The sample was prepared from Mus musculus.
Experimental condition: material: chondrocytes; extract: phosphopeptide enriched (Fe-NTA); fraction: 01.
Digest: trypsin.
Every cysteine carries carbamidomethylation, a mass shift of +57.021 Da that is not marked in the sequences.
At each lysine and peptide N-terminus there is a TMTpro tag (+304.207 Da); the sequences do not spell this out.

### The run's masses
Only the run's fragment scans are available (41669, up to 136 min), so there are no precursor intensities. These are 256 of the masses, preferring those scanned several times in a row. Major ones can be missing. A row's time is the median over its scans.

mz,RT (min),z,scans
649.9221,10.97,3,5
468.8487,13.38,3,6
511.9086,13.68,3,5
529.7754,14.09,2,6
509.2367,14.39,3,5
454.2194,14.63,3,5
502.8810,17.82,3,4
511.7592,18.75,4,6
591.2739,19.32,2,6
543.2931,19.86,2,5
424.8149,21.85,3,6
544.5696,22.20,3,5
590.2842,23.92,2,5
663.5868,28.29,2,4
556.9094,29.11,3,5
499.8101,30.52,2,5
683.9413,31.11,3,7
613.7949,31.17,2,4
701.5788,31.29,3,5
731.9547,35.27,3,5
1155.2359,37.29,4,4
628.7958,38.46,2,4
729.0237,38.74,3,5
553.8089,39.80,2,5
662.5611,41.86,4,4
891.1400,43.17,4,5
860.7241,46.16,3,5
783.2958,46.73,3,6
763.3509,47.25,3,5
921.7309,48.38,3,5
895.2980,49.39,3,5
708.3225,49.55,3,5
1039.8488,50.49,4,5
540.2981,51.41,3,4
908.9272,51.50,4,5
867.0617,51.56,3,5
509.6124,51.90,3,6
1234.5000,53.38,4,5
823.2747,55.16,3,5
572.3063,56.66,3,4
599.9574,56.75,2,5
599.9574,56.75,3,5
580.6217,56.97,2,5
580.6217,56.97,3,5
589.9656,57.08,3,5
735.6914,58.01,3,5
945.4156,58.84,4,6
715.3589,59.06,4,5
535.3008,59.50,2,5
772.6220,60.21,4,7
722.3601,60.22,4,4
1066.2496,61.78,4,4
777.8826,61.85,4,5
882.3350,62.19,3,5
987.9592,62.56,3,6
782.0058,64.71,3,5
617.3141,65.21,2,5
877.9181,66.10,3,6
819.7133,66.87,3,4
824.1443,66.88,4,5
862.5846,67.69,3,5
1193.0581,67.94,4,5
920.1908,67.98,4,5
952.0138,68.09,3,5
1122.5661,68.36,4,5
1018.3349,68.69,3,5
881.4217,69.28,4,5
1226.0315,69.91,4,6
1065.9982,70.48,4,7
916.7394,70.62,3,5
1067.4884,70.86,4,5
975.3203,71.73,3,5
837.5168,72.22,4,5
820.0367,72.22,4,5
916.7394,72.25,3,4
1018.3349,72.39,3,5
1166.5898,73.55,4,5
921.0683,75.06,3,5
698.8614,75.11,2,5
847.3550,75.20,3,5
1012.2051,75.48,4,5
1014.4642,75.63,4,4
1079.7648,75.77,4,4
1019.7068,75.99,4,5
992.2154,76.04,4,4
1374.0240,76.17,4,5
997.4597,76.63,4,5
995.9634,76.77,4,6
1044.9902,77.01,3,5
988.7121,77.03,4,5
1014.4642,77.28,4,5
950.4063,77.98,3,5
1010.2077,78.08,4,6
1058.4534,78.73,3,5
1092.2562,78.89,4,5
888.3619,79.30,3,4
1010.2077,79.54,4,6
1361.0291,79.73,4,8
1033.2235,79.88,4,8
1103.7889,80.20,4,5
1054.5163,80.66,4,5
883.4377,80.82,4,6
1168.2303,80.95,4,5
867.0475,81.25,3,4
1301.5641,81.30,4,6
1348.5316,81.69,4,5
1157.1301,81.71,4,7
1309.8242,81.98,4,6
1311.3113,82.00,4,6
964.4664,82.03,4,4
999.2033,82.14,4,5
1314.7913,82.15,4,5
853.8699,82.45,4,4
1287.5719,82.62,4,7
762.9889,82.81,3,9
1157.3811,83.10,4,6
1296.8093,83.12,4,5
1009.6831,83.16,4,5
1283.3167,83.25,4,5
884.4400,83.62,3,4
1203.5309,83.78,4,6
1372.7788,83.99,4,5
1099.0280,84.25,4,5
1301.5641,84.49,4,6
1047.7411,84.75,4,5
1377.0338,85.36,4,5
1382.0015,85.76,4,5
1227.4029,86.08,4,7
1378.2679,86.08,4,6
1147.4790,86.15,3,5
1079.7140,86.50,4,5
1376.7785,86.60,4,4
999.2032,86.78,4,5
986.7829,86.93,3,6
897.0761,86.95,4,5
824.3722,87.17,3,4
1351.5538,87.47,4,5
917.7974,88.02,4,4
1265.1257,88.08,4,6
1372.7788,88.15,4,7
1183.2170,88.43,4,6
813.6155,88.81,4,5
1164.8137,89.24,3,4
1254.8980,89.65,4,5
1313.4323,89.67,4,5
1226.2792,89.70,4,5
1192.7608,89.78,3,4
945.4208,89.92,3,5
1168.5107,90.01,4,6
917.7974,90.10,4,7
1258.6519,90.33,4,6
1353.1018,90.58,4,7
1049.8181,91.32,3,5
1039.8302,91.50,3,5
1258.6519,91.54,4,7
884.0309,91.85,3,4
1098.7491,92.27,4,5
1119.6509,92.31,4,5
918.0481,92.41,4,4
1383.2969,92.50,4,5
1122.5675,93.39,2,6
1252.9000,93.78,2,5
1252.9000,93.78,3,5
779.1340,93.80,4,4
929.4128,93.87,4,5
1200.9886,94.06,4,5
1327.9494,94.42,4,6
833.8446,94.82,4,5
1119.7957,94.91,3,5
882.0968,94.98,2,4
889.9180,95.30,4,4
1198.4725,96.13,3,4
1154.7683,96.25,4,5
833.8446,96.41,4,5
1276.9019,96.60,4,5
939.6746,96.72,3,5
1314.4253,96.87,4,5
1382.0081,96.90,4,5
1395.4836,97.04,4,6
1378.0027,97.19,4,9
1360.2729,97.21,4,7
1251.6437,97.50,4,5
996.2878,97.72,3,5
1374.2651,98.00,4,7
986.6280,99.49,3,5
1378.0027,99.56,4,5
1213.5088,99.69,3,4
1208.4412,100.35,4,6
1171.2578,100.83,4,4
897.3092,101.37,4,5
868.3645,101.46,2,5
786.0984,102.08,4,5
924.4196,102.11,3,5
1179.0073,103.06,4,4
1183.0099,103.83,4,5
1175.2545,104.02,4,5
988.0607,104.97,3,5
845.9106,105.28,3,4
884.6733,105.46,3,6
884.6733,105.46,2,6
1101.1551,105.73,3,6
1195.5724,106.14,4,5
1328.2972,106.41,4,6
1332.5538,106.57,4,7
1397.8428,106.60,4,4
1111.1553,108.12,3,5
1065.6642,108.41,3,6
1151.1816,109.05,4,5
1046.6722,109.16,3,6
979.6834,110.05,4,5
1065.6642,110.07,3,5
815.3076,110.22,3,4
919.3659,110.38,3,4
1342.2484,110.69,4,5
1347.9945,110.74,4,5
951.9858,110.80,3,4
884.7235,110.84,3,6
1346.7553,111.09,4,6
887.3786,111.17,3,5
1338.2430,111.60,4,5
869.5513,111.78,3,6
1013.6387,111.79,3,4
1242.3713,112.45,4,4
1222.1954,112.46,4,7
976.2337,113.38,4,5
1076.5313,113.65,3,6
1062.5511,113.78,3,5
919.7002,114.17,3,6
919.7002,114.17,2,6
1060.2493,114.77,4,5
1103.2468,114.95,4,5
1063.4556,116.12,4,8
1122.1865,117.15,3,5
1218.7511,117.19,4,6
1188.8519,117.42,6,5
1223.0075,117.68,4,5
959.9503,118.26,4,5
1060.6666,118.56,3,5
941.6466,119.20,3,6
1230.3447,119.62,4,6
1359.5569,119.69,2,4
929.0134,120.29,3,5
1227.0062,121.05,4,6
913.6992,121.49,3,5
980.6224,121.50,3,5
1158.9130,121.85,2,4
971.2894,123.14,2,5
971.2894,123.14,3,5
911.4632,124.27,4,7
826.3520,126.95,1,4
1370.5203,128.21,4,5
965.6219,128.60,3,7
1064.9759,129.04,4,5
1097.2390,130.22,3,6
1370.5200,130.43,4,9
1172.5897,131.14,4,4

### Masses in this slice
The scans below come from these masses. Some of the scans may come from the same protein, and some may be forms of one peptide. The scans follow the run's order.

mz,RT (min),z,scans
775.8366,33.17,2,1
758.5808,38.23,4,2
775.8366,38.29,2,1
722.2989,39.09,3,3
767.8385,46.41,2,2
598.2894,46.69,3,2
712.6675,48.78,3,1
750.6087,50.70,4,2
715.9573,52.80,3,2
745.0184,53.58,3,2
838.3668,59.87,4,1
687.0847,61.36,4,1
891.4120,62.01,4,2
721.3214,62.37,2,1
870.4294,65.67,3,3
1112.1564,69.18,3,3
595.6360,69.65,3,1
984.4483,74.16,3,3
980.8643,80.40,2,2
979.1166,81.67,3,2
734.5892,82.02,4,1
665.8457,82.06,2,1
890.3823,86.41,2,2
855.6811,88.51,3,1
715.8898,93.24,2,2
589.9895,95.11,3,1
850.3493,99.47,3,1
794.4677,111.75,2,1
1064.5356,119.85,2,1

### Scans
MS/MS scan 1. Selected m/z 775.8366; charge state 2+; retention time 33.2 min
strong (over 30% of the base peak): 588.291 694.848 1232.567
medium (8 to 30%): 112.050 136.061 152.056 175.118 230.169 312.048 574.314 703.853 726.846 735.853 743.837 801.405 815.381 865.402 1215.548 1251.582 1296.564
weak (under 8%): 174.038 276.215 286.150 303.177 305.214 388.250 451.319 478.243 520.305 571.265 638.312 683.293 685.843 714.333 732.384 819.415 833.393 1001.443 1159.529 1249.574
Peptide call: M(+15.99)ADTGS(+79.97)PGMQR - 0.95
Protein: Kinesin-like protein KIF1B (Kif1b, Q60575)
Peak labels:
- y1, 175.118
- y2-NH3, 286.150
- y2, 303.177
- tag ion, 305.214
- y5-NH3, 571.265
- b3-CH4SO, 574.314
- y5, 588.291
- b3, 638.312
- y7-H3PO4, 714.333
- parent-H3PO4^2, 726.846
- b5-CH4SO, 732.384
- parent-CH4SO^2, 743.837
- y8-H3PO4, 815.381
- b6-H3PO4, 865.402
- y10-H3PO4, 1001.443

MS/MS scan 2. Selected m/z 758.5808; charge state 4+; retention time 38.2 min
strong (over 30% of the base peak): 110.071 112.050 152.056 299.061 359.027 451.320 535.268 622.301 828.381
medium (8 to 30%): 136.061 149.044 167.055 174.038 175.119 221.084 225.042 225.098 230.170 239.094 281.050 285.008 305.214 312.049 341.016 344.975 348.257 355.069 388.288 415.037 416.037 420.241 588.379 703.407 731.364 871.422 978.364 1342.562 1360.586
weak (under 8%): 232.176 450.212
Peptide call: DDSHS(+79.97)AEDS(+79.97)EDEKDDHK - 0.98
Protein: Nuclear ubiquitous casein and cyclin-dependent kinase substrate 1 (Nucks1, Q80XU3)
Peak labels:
- imm. H, 110.071
- tag ion, 305.214
- b1, 420.241
- b6-H3PO4^2, 450.212
- y1, 451.320
- b2, 535.268
- y2, 588.379
- b3, 622.301
- y3, 703.407
- b5-H3PO4, 828.381

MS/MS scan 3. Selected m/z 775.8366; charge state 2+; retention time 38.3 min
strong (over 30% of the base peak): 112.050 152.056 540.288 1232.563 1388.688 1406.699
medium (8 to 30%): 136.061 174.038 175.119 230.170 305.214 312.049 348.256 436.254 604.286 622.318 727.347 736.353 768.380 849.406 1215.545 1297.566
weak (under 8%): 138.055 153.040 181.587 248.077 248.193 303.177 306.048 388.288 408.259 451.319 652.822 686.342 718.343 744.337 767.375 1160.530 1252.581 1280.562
Peptide call: MADTGS(+79.97)PGM(+15.99)QR - 0.70; MADT(+79.97)GSPGM(+15.99)QR - 0.20
Too few site-determining ions to place the modification firmly.
Protein: Kinesin-like protein KIF1B (Kif1b, Q60575)
Peak labels, assuming the first:
- y1, 175.119
- y2, 303.177
- tag ion, 305.214
- a1, 408.259
- b1, 436.254
- y5-CH4SO, 540.288
- y5, 604.286
- b3, 622.318
- b6-H3PO4, 849.406

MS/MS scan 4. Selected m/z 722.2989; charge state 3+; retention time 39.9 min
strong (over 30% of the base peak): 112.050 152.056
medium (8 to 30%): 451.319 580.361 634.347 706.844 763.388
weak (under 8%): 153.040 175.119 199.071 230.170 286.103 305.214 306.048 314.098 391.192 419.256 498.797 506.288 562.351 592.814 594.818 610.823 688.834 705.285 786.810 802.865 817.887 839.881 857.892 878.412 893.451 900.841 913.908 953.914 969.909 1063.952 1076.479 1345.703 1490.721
Peptide call: NSQEDS(+79.97)EDS(+79.97)EEK - 0.99
Protein: Nuclear ubiquitous casein and cyclin-dependent kinase substrate 1 (Nucks1, Q80XU3)
Peak labels:
- tag ion, 305.214
- b1, 419.256
- y1, 451.319
- b2, 506.288
- y2-H2O, 562.351
- y2, 580.361
- b3, 634.347
- b4, 763.388
- b5, 878.412
- y5-H3PO4, 893.451
- b7-H3PO4, 1076.479

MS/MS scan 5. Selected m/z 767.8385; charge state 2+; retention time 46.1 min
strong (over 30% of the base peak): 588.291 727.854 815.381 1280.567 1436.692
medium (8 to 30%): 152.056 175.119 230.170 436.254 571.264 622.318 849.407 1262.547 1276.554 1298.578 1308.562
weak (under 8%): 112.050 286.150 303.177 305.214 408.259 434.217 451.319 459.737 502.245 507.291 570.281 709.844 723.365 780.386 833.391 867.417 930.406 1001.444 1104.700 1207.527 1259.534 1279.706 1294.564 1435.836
Compared with scan 1, this peptide measures about 16.00 Da lighter. The peaks in common include scan 1's y1, y2 and y5. Moved by the same mass: scan 1's b3 to 622.318.
Peptide call: MADTGS(+79.97)PGMQR - 0.99
Protein: Kinesin-like protein KIF1B (Kif1b, Q60575)
Peak labels:
- y1, 175.119
- y2-NH3, 286.150
- y2, 303.177
- tag ion, 305.214
- a1, 408.259
- y3, 434.217
- b1, 436.254
- b2, 507.291
- y5-NH3, 571.264
- y5, 588.291
- b3, 622.318
- b4, 723.365
- b5, 780.386
- y8-H3PO4, 815.381
- b6-H3PO4, 849.407
- y9-H3PO4, 930.406
- y10-H3PO4, 1001.444

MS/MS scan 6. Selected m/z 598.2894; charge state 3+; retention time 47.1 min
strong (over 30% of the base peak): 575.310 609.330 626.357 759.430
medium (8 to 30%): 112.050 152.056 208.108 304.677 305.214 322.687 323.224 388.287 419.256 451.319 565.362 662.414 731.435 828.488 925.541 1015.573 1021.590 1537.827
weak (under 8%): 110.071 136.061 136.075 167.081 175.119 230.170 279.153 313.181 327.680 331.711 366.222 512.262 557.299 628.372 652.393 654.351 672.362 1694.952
Peptide call: NSS(+79.97)PPPS(+79.97)PNK - 0.80; NS(+79.97)SPPPS(+79.97)PNK - 0.15
Too few site-determining ions to place the modification firmly.
Protein: Plasma membrane calcium-transporting ATPase 1 (Atp2b1, G5E829)
Peak labels, assuming the first:
- tag ion, 305.214
- y3^2, 331.711
- y4-H3PO4^2, 366.222
- b1, 419.256
- y1, 451.319
- y6^2, 512.262
- y2, 565.362
- b3-H3PO4, 575.310
- y3, 662.414
- b4-H3PO4, 672.362
- y4-H3PO4, 731.435
- y5-H3PO4, 828.488
- y6-H3PO4, 925.541

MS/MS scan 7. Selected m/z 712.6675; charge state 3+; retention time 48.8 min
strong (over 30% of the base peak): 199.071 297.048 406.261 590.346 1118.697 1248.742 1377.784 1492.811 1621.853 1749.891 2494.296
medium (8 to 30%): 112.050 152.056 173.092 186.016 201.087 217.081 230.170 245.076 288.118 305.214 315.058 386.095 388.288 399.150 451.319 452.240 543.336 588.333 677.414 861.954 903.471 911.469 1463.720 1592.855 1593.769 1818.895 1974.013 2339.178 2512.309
Peptide call: TPSPKEEDEEAES(+79.97) - 0.99
Protein: Nuclear ubiquitous casein and cyclin-dependent kinase substrate 1 (Nucks1, Q80XU3)
Peak labels:
- internal-EA-CO, 173.092
- y1, 186.016
- internal-EA, 201.087
- y2-H3PO4, 217.081
- internal-ED, 245.076
- y3-H3PO4, 288.118
- y2-H2O, 297.048
- tag ion, 305.214
- y2, 315.058
- y3, 386.095
- b1, 406.261
- b3, 590.346
- internal-PKEED, 903.471
- b11^2, 911.469
- b6, 1248.742
- b7, 1377.784
- b8, 1492.811
- b9, 1621.853

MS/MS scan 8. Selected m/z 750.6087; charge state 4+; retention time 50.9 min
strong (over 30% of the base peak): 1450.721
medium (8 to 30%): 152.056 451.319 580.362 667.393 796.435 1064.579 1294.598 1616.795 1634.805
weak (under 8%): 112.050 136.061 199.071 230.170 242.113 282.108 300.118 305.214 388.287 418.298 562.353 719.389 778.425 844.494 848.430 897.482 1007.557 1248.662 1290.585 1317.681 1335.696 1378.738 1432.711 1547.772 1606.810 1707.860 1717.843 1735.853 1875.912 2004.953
Peptide call: RTGGPAYGPSSDPSTAS(+79.97)ETESEK - 0.60; RTGGPAYGPSSDPS(+79.97)TASETESEK - 0.30; RTGGPAYGPSSDPST(+79.97)ASETESEK - 0.10
Too few site-determining ions to place the modification firmly.
Protein: FMR1 autosomal homolog 2 (Fxr2, A0A991EKZ2)
Peak labels, assuming the first:
- internal-GPS, 242.113
- internal-SDP-H2O, 282.108
- internal-SDP, 300.118
- tag ion, 305.214
- y1, 451.319
- y2-H2O, 562.353
- y2, 580.362
- y3, 667.393
- y4-H2O, 778.425
- y4, 796.435
- b6, 844.494
- y5, 897.482
- b7, 1007.557
- b8, 1064.579
- b10, 1248.662
- b11-H2O, 1317.681
- b11, 1335.696
- b12-H2O, 1432.711
- b12, 1450.721
- b13, 1547.772
- a14, 1606.810
- b14-H2O, 1616.795
- b14, 1634.805
- a15, 1707.860
- b15-H2O, 1717.843
- b15, 1735.853
- b17-H3PO4, 1875.912
- b18-H3PO4, 2004.953

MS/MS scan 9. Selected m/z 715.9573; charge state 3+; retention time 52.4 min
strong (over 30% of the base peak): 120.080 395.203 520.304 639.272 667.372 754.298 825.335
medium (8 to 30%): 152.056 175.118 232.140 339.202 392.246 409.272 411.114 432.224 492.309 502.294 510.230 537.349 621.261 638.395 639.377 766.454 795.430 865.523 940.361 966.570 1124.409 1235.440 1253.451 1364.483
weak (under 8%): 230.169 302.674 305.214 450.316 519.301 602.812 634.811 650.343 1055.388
Peptide call: SQFQES(+79.97)DDADEDYGR - 0.99
Protein: Nuclear ubiquitous casein and cyclin-dependent kinase substrate 1 (Nucks1, Q80XU3)
Peak labels:
- imm. F, 120.080
- y1, 175.118
- y2, 232.140
- tag ion, 305.214
- b1, 392.246
- y3, 395.203
- a2, 492.309
- b2-H2O, 502.294
- y4, 510.230
- b2, 520.304
- y5-H2O, 621.261
- y5, 639.272
- a3, 639.377
- b3-NH3, 650.343
- b3, 667.372
- y6, 754.298
- b4, 795.430
- y7, 825.335
- y8, 940.361
- y9, 1055.388
- y10-H3PO4, 1124.409
- y11-H3PO4, 1253.451

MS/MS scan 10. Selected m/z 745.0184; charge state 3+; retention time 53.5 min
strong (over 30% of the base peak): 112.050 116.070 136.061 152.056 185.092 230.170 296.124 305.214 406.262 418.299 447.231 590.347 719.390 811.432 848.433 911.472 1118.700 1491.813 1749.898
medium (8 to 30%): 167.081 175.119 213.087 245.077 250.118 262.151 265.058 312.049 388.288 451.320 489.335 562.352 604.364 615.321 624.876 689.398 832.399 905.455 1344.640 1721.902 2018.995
Relative to scan 7, this peptide measures about 97.05 Da heavier. The peaks in common include that scan's b1, b3 and b11^2.
Peptide call: TPSPKEEDEEAES(+79.97)P - 0.99
Protein: Nuclear ubiquitous casein and cyclin-dependent kinase substrate 1 (Nucks1, Q80XU3)
Peak labels:
- y1, 116.070
- y2-H3PO4, 185.092
- y2-H2O, 265.058
- tag ion, 305.214
- b1, 406.262
- a3, 562.352
- b3, 590.347
- b6^2, 624.876
- b7^2, 689.398
- b9^2, 811.432
- b11^2, 911.472

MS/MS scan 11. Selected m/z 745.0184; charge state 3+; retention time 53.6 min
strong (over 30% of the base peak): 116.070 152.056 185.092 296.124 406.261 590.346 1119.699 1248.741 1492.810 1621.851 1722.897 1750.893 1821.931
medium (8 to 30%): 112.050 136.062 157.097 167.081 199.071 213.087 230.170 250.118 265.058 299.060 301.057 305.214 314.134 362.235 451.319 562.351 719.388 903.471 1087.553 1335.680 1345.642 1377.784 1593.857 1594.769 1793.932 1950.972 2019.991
Same precursor as scan 10 and at about the same time. The peaks in common include scan 10's b1, b3 and y1.
Peptide call: TPSPKEEDEEAES(+79.97)P - 0.99
Protein: Nuclear ubiquitous casein and cyclin-dependent kinase substrate 1 (Nucks1, Q80XU3)
Peak labels:
- y1, 116.070
- y2-H3PO4, 185.092
- y2-H2O, 265.058
- tag ion, 305.214
- y3-H3PO4, 314.134
- b1, 406.261
- a3, 562.351
- b3, 590.346
- internal-PKEED, 903.471
- b5, 1119.699
- b6, 1248.741
- b7, 1377.784
- b8, 1492.810
- a9, 1593.857
- b9, 1621.851
- a10, 1722.897
- b10, 1750.893
- a11, 1793.932
- b11, 1821.931
- b12, 1950.972
- b13-H3PO4, 2019.991

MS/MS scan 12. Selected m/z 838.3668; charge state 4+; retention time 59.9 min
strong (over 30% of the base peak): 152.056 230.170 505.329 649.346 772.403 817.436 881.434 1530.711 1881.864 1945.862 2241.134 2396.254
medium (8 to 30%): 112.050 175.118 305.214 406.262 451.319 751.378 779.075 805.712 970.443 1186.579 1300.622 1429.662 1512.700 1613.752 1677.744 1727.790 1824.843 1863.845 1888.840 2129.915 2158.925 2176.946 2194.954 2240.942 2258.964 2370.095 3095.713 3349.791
Peptide call: TVM(+15.99)DGGLES(+79.97)DGPNM(+15.99)TENGLEDESRPQR - 0.90; TVM(+15.99)DGGLESDGPNM(+15.99)T(+79.97)ENGLEDESRPQR - 0.10
Too few site-determining ions to place the modification firmly.
Protein: FMR1 autosomal homolog 2 (Fxr2, A0A991EKZ2)
Peak labels, assuming the first:
- y1, 175.118
- tag ion, 305.214
- b1, 406.262
- b2, 505.329
- y6, 772.403
- b6-CH4SO, 817.436
- b6, 881.434
- y10, 1186.579
- y11, 1300.622
- y12, 1429.662
- y13-H2O, 1512.700
- y13, 1530.711
- y14-CH4SO, 1613.752
- y14, 1677.744
- y15-CH4SO, 1727.790
- y16-CH4SO, 1824.843
- y17-CH4SO, 1881.864
- y16, 1888.840
- y17, 1945.862
- y19-H3PO4, 2129.915
- y20-H3PO4, 2258.964

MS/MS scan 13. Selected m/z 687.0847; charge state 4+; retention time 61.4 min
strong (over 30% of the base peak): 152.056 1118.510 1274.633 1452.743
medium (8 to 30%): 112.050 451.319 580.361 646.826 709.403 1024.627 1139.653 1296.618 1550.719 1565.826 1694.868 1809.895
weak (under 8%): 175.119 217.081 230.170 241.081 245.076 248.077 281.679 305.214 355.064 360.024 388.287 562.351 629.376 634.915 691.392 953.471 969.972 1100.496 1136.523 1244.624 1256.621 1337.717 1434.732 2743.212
Peptide call: KASEDES(+79.97)DLEDEEEK - 0.99
Protein: DNA replication licensing factor MCM3 (Mcm3, P25206)
Peak labels:
- internal-SE, 217.081
- internal-ED, 245.076
- y2-H2O^2, 281.679
- tag ion, 305.214
- y1, 451.319
- y2-H2O, 562.351
- y2, 580.361
- y3-H2O, 691.392
- y3, 709.403
- y5, 953.471
- b12-H3PO4^2, 969.972
- b4, 1024.627
- b5, 1139.653
- b7-H3PO4, 1337.717
- b8-H3PO4, 1452.743
- b8, 1550.719
- b9-H3PO4, 1565.826
- b10-H3PO4, 1694.868
- b11-H3PO4, 1809.895

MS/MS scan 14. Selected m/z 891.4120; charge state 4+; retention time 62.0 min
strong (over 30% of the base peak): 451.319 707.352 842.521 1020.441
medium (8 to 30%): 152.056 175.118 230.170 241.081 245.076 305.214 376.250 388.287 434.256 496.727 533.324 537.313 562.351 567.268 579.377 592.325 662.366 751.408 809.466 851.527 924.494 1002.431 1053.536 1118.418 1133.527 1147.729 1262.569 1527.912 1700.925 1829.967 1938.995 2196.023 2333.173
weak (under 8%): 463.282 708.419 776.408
Peptide call: ASEDES(+79.97)DLEDEEEKSQEDTEQK - 0.99
Protein: DNA replication licensing factor MCM3 (Mcm3, P25206)
Peak labels:
- internal-ED, 245.076
- tag ion, 305.214
- b1, 376.250
- y1, 451.319
- b2, 463.282
- y2-NH3, 562.351
- y2, 579.377
- b3, 592.325
- b4, 707.352
- y3, 708.419
- y4, 809.466
- y5, 924.494
- b7-H3PO4, 1020.441
- y6, 1053.536
- b7, 1118.418
- b8-H3PO4, 1133.527
- b9-H3PO4, 1262.569
- y9, 1700.925
- y10, 1829.967

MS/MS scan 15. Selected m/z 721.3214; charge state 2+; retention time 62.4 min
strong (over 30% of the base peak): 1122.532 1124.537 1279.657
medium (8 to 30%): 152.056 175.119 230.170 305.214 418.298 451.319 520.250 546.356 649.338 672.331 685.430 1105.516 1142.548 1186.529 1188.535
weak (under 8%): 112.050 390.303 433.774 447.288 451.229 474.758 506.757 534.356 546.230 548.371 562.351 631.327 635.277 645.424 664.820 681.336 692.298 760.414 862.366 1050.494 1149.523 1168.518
Peptide call: LGSM(+15.99)DS(+79.97)FER - 0.99
Protein: TBC1 domain family member 4 (Tbc1d4, Q8BYJ6)
Peak labels:
- y1, 175.119
- tag ion, 305.214
- a1, 390.303
- b1, 418.298
- y3, 451.229
- y4-H3PO4, 520.250
- a3, 534.356
- b3, 562.351
- y5-H3PO4, 635.277
- parent-H3PO4^2, 672.331
- b5-CH4SO, 760.414

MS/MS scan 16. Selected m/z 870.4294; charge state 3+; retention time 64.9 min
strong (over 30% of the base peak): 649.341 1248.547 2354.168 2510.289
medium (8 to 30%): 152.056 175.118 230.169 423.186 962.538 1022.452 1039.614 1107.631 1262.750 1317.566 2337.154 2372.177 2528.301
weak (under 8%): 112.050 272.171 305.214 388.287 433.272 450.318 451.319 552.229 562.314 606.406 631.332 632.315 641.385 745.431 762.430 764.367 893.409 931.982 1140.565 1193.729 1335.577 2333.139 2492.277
Peptide call: QESLKS(+79.97)PEEEDQQAFR - 0.50; QES(+79.97)LKSPEEEDQQAFR - 0.45
Too few site-determining ions to place the modification firmly.
Protein: Nestin (Nes, Q6P5H2)
Peak labels, assuming the first:
- y1, 175.118
- tag ion, 305.214
- b1, 433.272
- b2, 562.314
- b3-H2O, 631.332
- b3-NH3, 632.315
- b3, 649.341
- b8-H3PO4^2, 745.431
- b4, 762.430
- y6, 764.367
- y7, 893.409
- b11-H3PO4^2, 931.982
- y8, 1022.452
- y10, 1248.547
- y11-H3PO4, 1317.566

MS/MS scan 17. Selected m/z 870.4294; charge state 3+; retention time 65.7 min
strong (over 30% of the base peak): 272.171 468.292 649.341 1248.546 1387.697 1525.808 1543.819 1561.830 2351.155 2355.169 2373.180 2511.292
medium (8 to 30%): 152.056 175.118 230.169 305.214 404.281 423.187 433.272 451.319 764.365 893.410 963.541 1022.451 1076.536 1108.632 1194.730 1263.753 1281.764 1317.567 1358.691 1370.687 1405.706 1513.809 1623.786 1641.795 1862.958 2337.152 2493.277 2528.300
Peptide call: QESLKS(+79.97)PEEEDQQAFR - 0.95
Protein: Nestin (Nes, Q6P5H2)
Peak labels:
- y1, 175.118
- tag ion, 305.214
- b1, 433.272
- b3, 649.341
- y6, 764.365
- y7, 893.410
- y8, 1022.451
- b5, 1194.730
- y10, 1248.546
- b6-H3PO4, 1263.753
- y11-H3PO4, 1317.567
- b11-H3PO4, 1862.958

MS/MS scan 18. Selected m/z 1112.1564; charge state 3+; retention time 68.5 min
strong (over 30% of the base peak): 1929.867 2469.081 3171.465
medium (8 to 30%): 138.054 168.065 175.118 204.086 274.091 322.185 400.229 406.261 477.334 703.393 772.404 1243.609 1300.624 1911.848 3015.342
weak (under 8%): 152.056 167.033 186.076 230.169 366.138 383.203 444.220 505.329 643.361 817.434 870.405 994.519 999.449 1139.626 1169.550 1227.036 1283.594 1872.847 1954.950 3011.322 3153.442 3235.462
Compared with scan 12, the neutral mass is about 15.99 Da lighter. Recurring here: that scan's b1, b2, y1, y6 and y11. Moved by the same mass: that scan's y16 to 1872.847, y17 to 1929.867.
Peptide call: TVM(+15.99)DGGLES(+79.97)DGPNMTENGLEDESRPQR - 0.85
Protein: FMR1 autosomal homolog 2 (Fxr2, A0A991EKZ2)
Peak labels:
- y1, 175.118
- y5^2, 322.185
- y3-NH3, 383.203
- y3, 400.229
- b1, 406.261
- y7^2, 444.220
- a2, 477.334
- b2, 505.329
- y5, 643.361
- b4-CH4SO, 703.393
- y6, 772.404
- b6-CH4SO, 817.434
- y7-NH3, 870.405
- b7, 994.519
- y8-NH3, 999.449
- y10-NH3, 1169.550
- y11-NH3, 1283.594
- y11, 1300.624
- y16, 1872.847
- y17-H2O, 1911.848
- y17, 1929.867

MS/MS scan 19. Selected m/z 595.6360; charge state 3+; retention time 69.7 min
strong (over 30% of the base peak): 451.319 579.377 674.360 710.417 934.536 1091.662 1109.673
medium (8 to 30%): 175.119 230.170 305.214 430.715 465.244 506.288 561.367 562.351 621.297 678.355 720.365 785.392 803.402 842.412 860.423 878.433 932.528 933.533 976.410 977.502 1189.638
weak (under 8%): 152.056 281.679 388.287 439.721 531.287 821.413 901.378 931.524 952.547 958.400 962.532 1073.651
Peptide call: CSS(+79.97)VTGVMQK - 0.55; CS(+79.97)SVTGVMQK - 0.40
Too few site-determining ions to place the modification firmly.
Protein: TBC1 domain family member 4 (Tbc1d4, Q8BYJ6)
Peak labels, assuming the first:
- y2-NH3^2, 281.679
- tag ion, 305.214
- y1, 451.319
- b1, 465.244
- y2-H2O, 561.367
- y2-NH3, 562.351
- y2, 579.377
- b3-H3PO4, 621.297
- y3, 710.417
- b4-H3PO4, 720.365
- b5-H3PO4, 821.413
- b6-H3PO4, 878.433
- b5-H2O, 901.378
- b6-H2O, 958.400
- b6, 976.410
- b7-H3PO4, 977.502

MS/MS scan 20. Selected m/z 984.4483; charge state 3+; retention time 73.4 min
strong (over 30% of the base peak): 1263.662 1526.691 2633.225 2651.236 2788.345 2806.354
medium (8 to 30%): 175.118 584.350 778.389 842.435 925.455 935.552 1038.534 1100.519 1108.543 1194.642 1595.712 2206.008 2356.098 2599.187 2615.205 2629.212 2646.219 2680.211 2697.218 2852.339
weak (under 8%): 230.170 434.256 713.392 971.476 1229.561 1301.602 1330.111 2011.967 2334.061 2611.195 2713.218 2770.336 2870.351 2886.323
Peptide call: ESQEFLRS(+79.97)PEAEEEEEQVM(+15.99)VR - 0.90
Protein: Nestin (Nes, Q6P5H2)
Peak labels:
- y1, 175.118
- b1, 434.256
- y5-CH4SO, 584.350
- y6-CH4SO, 713.392
- b4, 778.389
- y7-CH4SO, 842.435
- b5, 925.455
- y8-CH4SO, 971.476
- b6, 1038.534
- y9-CH4SO, 1100.519
- b7, 1194.642
- y10-CH4SO, 1229.561
- b8-H3PO4, 1263.662
- y13-CH4SO, 1526.691
- b16-H3PO4, 2206.008
- b17-H3PO4, 2334.061
- b20-CH4SO, 2713.218

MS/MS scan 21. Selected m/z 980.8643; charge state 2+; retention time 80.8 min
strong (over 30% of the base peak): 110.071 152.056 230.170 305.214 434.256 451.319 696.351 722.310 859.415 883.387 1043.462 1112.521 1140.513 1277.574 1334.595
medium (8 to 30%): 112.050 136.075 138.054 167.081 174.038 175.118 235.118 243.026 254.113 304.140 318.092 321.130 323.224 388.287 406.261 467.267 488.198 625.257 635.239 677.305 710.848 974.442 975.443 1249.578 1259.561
Peptide call: EFDYDS(+79.97)PHGLDS(+79.97)D - 0.99
Protein: Probable RNA polymerase II nuclear localization protein SLC7A6OS (Slc7a6os, Q7TPE5)
Peak labels:
- imm. H, 110.071
- imm. Y, 136.075
- internal-PH, 235.118
- tag ion, 305.214
- y3-H3PO4, 318.092
- a1, 406.261
- b1, 434.256
- y5-H3PO4, 488.198
- y6-H3PO4, 625.257
- b3, 696.351
- y7-H3PO4, 722.310
- b4, 859.415
- b5, 974.442
- b6-H3PO4, 1043.462
- b7-H3PO4, 1140.513
- b8-H3PO4, 1277.574
- b9-H3PO4, 1334.595

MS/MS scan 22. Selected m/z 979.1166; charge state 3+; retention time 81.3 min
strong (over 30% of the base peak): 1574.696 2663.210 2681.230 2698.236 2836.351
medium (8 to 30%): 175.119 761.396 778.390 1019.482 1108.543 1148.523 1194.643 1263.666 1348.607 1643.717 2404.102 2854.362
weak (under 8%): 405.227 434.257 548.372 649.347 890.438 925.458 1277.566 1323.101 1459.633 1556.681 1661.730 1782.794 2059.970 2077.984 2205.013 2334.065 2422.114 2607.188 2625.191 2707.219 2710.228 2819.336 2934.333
Against scan 20, the neutral mass is about 16.00 Da lighter. Shared peaks include that scan's b1, b4, b5, b7 and y1.
Peptide call: ESQEFLRS(+79.97)PEAEEEEEQVMVR - 0.99
Protein: Nestin (Nes, Q6P5H2)
Peak labels:
- y1, 175.119
- y3, 405.227
- b1, 434.257
- b3, 649.347
- y6, 761.396
- b4, 778.390
- y7, 890.438
- b5, 925.458
- y8, 1019.482
- y9, 1148.523
- b7, 1194.643
- b8-H3PO4, 1263.666
- y10, 1277.566
- y11, 1348.607
- y12-H2O, 1459.633
- y13-H2O, 1556.681
- y13, 1574.696
- y14-H3PO4, 1643.717
- y17-H3PO4, 2059.970
- b17-H3PO4, 2334.065
- y20-H3PO4, 2404.102

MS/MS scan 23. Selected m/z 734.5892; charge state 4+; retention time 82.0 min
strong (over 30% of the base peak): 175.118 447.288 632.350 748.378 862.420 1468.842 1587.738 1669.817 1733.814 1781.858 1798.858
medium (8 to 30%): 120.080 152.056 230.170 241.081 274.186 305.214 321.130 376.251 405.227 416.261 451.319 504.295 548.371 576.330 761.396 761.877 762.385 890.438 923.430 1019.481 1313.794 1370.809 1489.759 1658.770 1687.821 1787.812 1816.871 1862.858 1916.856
The same neutral mass as scan 22, in a different charge state. A modification may sit on another residue here, which would move the fragments between the two sites. Recurring here: that scan's y1, y3, y6, y7 and y8.
Peptide call: ES(+79.97)QEFLRSPEAEEEEEQVMVR - 0.80; ESQEFLRS(+79.97)PEAEEEEEQVMVR - 0.15
Too few site-determining ions to place the modification firmly.
Protein: Nestin (Nes, Q6P5H2)
Peak labels, assuming the first:
- imm. F, 120.080
- y1, 175.118
- y2, 274.186
- tag ion, 305.214
- y3, 405.227
- y4, 504.295
- y5, 632.350
- y6, 761.396
- y7, 890.438
- y8, 1019.481
- b10-H3PO4, 1489.759
- b10, 1587.738
- b11, 1658.770
- b12, 1787.812
- b13, 1916.856

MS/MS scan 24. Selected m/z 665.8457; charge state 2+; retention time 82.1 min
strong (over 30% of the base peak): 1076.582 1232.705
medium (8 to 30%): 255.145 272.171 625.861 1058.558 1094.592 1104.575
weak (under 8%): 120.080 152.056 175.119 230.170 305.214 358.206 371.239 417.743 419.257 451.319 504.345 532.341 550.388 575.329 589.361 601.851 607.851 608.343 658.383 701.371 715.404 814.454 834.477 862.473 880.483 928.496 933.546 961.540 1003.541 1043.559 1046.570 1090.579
Peptide call: NIGS(+79.97)GFVPR - 0.99
Protein: Mitogen-activated protein kinase kinase kinase 8 (Map3k8, Q07174)
Peak labels:
- imm. F, 120.080
- y1, 175.119
- y2-NH3, 255.145
- y2, 272.171
- tag ion, 305.214
- y3, 371.239
- b1, 419.257
- a2, 504.345
- b2, 532.341
- y5, 575.329
- b3, 589.361
- b4-H3PO4, 658.383
- y7-H3PO4, 701.371
- b5-H3PO4, 715.404
- y8-H3PO4, 814.454
- b6-H3PO4, 862.473
- b7-H3PO4, 961.540

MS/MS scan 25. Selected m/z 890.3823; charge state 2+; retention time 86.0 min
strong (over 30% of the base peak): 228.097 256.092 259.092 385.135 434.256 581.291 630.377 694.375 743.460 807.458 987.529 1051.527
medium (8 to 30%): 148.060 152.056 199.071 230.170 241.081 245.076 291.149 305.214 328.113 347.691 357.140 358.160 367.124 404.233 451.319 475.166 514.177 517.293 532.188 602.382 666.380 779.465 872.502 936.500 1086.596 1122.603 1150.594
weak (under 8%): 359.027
Peptide call: EM(+15.99)LLEDVGS(+79.97)EEE - 0.99
Protein: Nuclear ubiquitous casein and cyclin-dependent kinase substrate 1 (Nucks1, Q80XU3)
Peak labels:
- y1, 148.060
- internal-ED, 245.076
- y2-H2O, 259.092
- tag ion, 305.214
- internal-LED, 358.160
- b1, 434.256
- y4-H3PO4, 475.166
- b2-CH4SO, 517.293
- y5-H3PO4, 532.188
- b2, 581.291
- b3-CH4SO, 630.377
- a3, 666.380
- b3, 694.375
- b4-CH4SO, 743.460
- a4, 779.465
- b4, 807.458
- b5-CH4SO, 872.502
- b5, 936.500
- b6-CH4SO, 987.529
- b6, 1051.527
- b7-CH4SO, 1086.596
- a7, 1122.603
- b7, 1150.594

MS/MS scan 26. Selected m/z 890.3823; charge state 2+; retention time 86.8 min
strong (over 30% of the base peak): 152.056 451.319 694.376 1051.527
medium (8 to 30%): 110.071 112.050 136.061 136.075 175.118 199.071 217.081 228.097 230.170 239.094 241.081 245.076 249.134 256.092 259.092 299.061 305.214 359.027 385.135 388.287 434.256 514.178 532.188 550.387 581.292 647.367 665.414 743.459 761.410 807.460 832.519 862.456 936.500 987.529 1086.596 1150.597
The same precursor as scan 25. Shared peaks include that scan's b1, b2, b3, b4, b5, b6 and b7.
Peptide call: EM(+15.99)LLEDVGS(+79.97)EEE - 0.99
Protein: Nuclear ubiquitous casein and cyclin-dependent kinase substrate 1 (Nucks1, Q80XU3)
Peak labels:
- y2-H2O, 259.092
- tag ion, 305.214
- b1, 434.256
- y5-H3PO4, 532.188
- b2, 581.292
- b3, 694.376
- b4-CH4SO, 743.459
- b4, 807.460
- b5, 936.500
- b6-CH4SO, 987.529
- b6, 1051.527
- b7-CH4SO, 1086.596
- b7, 1150.597

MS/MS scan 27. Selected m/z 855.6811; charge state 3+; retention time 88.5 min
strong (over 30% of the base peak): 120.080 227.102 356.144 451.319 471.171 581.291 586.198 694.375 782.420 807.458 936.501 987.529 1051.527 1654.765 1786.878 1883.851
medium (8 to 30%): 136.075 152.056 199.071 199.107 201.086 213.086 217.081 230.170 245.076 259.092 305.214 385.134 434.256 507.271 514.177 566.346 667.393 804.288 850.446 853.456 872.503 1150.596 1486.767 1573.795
Compared with scan 25, this peptide measures about 785.27 Da heavier. Shared peaks include scan 25's b1, b2, b3, b4, b5, b6 and b7.
Peptide call: EM(+15.99)LLEDVGS(+79.97)EEEPEEDDEA - 0.90
Protein: Nuclear ubiquitous casein and cyclin-dependent kinase substrate 1 (Nucks1, Q80XU3)
Peak labels:
- y2-H2O, 201.086
- tag ion, 305.214
- internal-EEP, 356.144
- b1, 434.256
- internal-PEED, 471.171
- b2, 581.291
- internal-PEEDD, 586.198
- b3, 694.375
- y7, 804.288
- b4, 807.458
- b5-CH4SO, 872.503
- b5, 936.501
- b6-CH4SO, 987.529
- b6, 1051.527
- b7, 1150.596

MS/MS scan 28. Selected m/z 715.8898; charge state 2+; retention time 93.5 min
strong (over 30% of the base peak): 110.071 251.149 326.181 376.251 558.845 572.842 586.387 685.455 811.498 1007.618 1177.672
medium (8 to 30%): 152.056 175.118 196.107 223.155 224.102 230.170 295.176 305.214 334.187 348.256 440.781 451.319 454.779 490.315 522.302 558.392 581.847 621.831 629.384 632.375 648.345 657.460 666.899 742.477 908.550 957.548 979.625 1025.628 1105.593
Peptide call: APLVGS(+79.97)PVHLG - 0.99
Protein: Nestin (Nes, Q6P5H2)
Peak labels:
- imm. H, 110.071
- internal-HL-CO, 223.155
- internal-HL, 251.149
- tag ion, 305.214
- y3, 326.181
- internal-PVH, 334.187
- a1, 348.256
- b1, 376.251
- y5, 522.302
- a3, 558.392
- b9-H3PO4^2, 572.842
- b3, 586.387
- b9^2, 621.831
- b10-H3PO4^2, 629.384
- y7-H3PO4, 648.345
- a4, 657.460
- parent-H3PO4^2, 666.899
- b4, 685.455
- b5, 742.477
- b6-H3PO4, 811.498
- b7-H3PO4, 908.550
- y10-H3PO4, 957.548
- b8-H3PO4, 1007.618
- b8, 1105.593

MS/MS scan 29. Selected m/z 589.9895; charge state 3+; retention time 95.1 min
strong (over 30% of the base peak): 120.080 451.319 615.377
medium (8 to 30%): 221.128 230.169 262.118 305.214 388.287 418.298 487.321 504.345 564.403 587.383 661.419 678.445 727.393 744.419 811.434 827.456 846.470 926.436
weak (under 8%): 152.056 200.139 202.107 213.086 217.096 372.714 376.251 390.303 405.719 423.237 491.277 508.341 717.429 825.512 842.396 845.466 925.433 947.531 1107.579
Peptide call: LS(+79.97)QETFNIK - 0.99
Protein: Nibrin (Nbn, Q9R207)
Peak labels:
- imm. F, 120.080
- internal-FN, 262.118
- tag ion, 305.214
- a1, 390.303
- b1, 418.298
- y1, 451.319
- b2-H3PO4, 487.321
- y2, 564.403
- b3-H3PO4, 615.377
- y3-NH3, 661.419
- y3, 678.445
- b4-H3PO4, 744.419
- y4, 825.512
- b4, 842.396
- b5-H3PO4, 845.466
- b5-H2O, 925.433

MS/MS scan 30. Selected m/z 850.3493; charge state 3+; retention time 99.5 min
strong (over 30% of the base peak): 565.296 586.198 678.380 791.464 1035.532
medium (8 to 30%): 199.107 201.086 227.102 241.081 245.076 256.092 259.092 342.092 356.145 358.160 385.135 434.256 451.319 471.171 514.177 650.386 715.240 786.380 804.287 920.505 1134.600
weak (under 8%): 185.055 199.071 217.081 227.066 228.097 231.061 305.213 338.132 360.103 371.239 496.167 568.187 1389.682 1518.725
Compared with scan 27, this peptide measures about 16.00 Da lighter. Recurring here: scan 27's b1 and y7. Moved by the same mass: scan 27's b2 to 565.296, b3 to 678.380, b4 to 791.464, b5 to 920.505, b6 to 1035.532.
Peptide call: EMLLEDVGS(+79.97)EEEPEEDDEA - 0.99
Protein: Nuclear ubiquitous casein and cyclin-dependent kinase substrate 1 (Nucks1, Q80XU3)
Peak labels:
- internal-EP-CO, 199.107
- y2-H2O, 201.086
- internal-ED-CO, 217.081
- internal-ED-H2O, 227.066
- internal-EP, 227.102
- internal-DD, 231.061
- internal-EE-H2O, 241.081
- internal-ED, 245.076
- internal-EE, 259.092
- tag ion, 305.213
- internal-EEP-H2O, 338.132
- internal-EDD-H2O, 342.092
- internal-EEP, 356.145
- internal-LED, 358.160
- internal-EDD, 360.103
- b1, 434.256
- internal-PEED, 471.171
- b2, 565.296
- internal-PEEDD, 586.198
- a3, 650.386
- b3, 678.380
- internal-PEEDDE, 715.240
- b4, 791.464
- y7, 804.287
- b5, 920.505
- b6, 1035.532
- b7, 1134.600
- b10-H3PO4, 1389.682
- b11-H3PO4, 1518.725

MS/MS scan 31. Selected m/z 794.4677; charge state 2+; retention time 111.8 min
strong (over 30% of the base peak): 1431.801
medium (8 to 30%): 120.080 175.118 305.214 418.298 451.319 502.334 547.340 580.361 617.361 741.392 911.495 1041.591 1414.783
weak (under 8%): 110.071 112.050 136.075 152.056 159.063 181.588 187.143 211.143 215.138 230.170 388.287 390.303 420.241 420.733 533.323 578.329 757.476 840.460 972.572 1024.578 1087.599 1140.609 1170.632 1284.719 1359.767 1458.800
Peptide call: LEPLVDDLTLR - 0.99
Protein: Isoform 2 of Inhibitor of nuclear factor kappa-B kinase-interacting protein (Ikbip, Q9DBZ1-2)
Peak labels:
- y1, 175.118
- tag ion, 305.214
- a1, 390.303
- b1, 418.298
- y4, 502.334
- b2, 547.340
- y5, 617.361
- b4, 757.476
- y9, 1041.591
- y10, 1170.632

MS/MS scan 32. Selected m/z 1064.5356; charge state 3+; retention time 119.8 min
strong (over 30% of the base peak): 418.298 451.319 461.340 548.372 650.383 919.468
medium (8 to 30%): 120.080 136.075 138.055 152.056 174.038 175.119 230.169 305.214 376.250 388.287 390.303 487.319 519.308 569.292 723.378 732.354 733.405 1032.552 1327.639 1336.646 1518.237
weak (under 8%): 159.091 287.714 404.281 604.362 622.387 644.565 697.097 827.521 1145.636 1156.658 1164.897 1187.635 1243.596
Peptide call: AVEEGELLQDAVGEAWSLGS(+79.97)SEPK selected as M+2 - 0.40; AVEEGELLQDAVGEAWSLGSS(+79.97)EPK selected as M+2 - 0.35; AVEEGELLQDAVGEAWS(+79.97)LGSSEPK selected as M+2 - 0.15
Too few site-determining ions to place the modification firmly.
Protein: Nestin (Nes, Q6P5H2)
Peak labels, assuming the first:
- imm. W, 159.091
- tag ion, 305.214
- b1, 376.250
- y1, 451.319
- y2, 548.372
- b3, 604.362
- b4, 733.405
- b6, 919.468
- b7, 1032.552
- b8, 1145.636

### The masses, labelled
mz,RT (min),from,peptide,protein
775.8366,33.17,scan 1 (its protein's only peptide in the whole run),M(+15.99)ADTGS(+79.97)PGMQR,Kif1b (rests on one peptide)
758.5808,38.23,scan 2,DDSHS(+79.97)AEDS(+79.97)EDEKDDHK,Nucks1
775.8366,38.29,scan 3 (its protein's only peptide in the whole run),MADTGS(+79.97)PGM(+15.99)QR (site uncertain),Kif1b (rests on one peptide)
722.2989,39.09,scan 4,NSQEDS(+79.97)EDS(+79.97)EEK,Nucks1
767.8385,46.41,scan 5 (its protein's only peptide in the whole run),MADTGS(+79.97)PGMQR,Kif1b (rests on one peptide)
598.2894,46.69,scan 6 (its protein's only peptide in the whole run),NSS(+79.97)PPPS(+79.97)PNK (site uncertain),Atp2b1 (rests on one peptide)
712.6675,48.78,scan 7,TPSPKEEDEEAES(+79.97),Nucks1
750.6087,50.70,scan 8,RTGGPAYGPSSDPSTAS(+79.97)ETESEK (site uncertain),Fxr2
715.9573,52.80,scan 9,SQFQES(+79.97)DDADEDYGR,Nucks1
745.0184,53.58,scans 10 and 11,TPSPKEEDEEAES(+79.97)P,Nucks1
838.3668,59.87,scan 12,TVM(+15.99)DGGLES(+79.97)DGPNM(+15.99)TENGLEDESRPQR (site uncertain),Fxr2
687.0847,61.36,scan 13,KASEDES(+79.97)DLEDEEEK,Mcm3
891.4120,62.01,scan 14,ASEDES(+79.97)DLEDEEEKSQEDTEQK,Mcm3
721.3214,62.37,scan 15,LGSM(+15.99)DS(+79.97)FER,Tbc1d4
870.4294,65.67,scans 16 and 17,QESLKS(+79.97)PEEEDQQAFR,Nes
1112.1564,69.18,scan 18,TVM(+15.99)DGGLES(+79.97)DGPNMTENGLEDESRPQR,Fxr2
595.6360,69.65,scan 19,CSS(+79.97)VTGVMQK (site uncertain),Tbc1d4
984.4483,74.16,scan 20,ESQEFLRS(+79.97)PEAEEEEEQVM(+15.99)VR,Nes
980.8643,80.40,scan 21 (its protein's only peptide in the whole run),EFDYDS(+79.97)PHGLDS(+79.97)D,Slc7a6os (rests on one peptide)
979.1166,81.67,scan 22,ESQEFLRS(+79.97)PEAEEEEEQVMVR,Nes
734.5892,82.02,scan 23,ES(+79.97)QEFLRSPEAEEEEEQVMVR (site uncertain),Nes
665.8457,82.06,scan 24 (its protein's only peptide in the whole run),NIGS(+79.97)GFVPR,Map3k8 (rests on one peptide)
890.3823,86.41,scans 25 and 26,EM(+15.99)LLEDVGS(+79.97)EEE,Nucks1
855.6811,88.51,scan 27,EM(+15.99)LLEDVGS(+79.97)EEEPEEDDEA,Nucks1
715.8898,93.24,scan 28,APLVGS(+79.97)PVHLG,Nes
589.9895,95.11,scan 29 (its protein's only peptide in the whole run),LS(+79.97)QETFNIK,Nbn (rests on one peptide)
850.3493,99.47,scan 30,EMLLEDVGS(+79.97)EEEPEEDDEA,Nucks1
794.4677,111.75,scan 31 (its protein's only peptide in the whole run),LEPLVDDLTLR,Ikbip (rests on one peptide)
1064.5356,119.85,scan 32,AVEEGELLQDAVGEAWSLGS(+79.97)SEPK selected as M+2 (site uncertain),Nes

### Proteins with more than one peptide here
- Scans 2, 4, 7, 9, 10, 11, 25, 26, 27 and 30: 7 peptides of Nuclear ubiquitous casein and cyclin-dependent kinase substrate 1 (Nucks1, Q80XU3). These scans cover residues 14-28, 53-64, 71-87, 105-123 and 202-215 of its 234 residues.
- Scans 8, 12 and 18: 2 peptides of FMR1 autosomal homolog 2 (Fxr2, A0A991EKZ2). These scans cover residues 514-536 and 635-661 of its 749 residues.
- Scans 13 and 14: 2 peptides of DNA replication licensing factor MCM3 (Mcm3, P25206). These scans cover residues 666-688 of its 812 residues.
- Scans 15 and 19: 2 peptides of TBC1 domain family member 4 (Tbc1d4, Q8BYJ6). These scans cover residues 322-331 and 593-601 of its 1307 residues.
- Scans 16, 17, 20, 22, 23, 28 and 32: 4 peptides of Nestin (Nes, Q6P5H2). These scans cover residues 726-741, 956-976, 1271-1294 and 1832-1842 of its 1864 residues.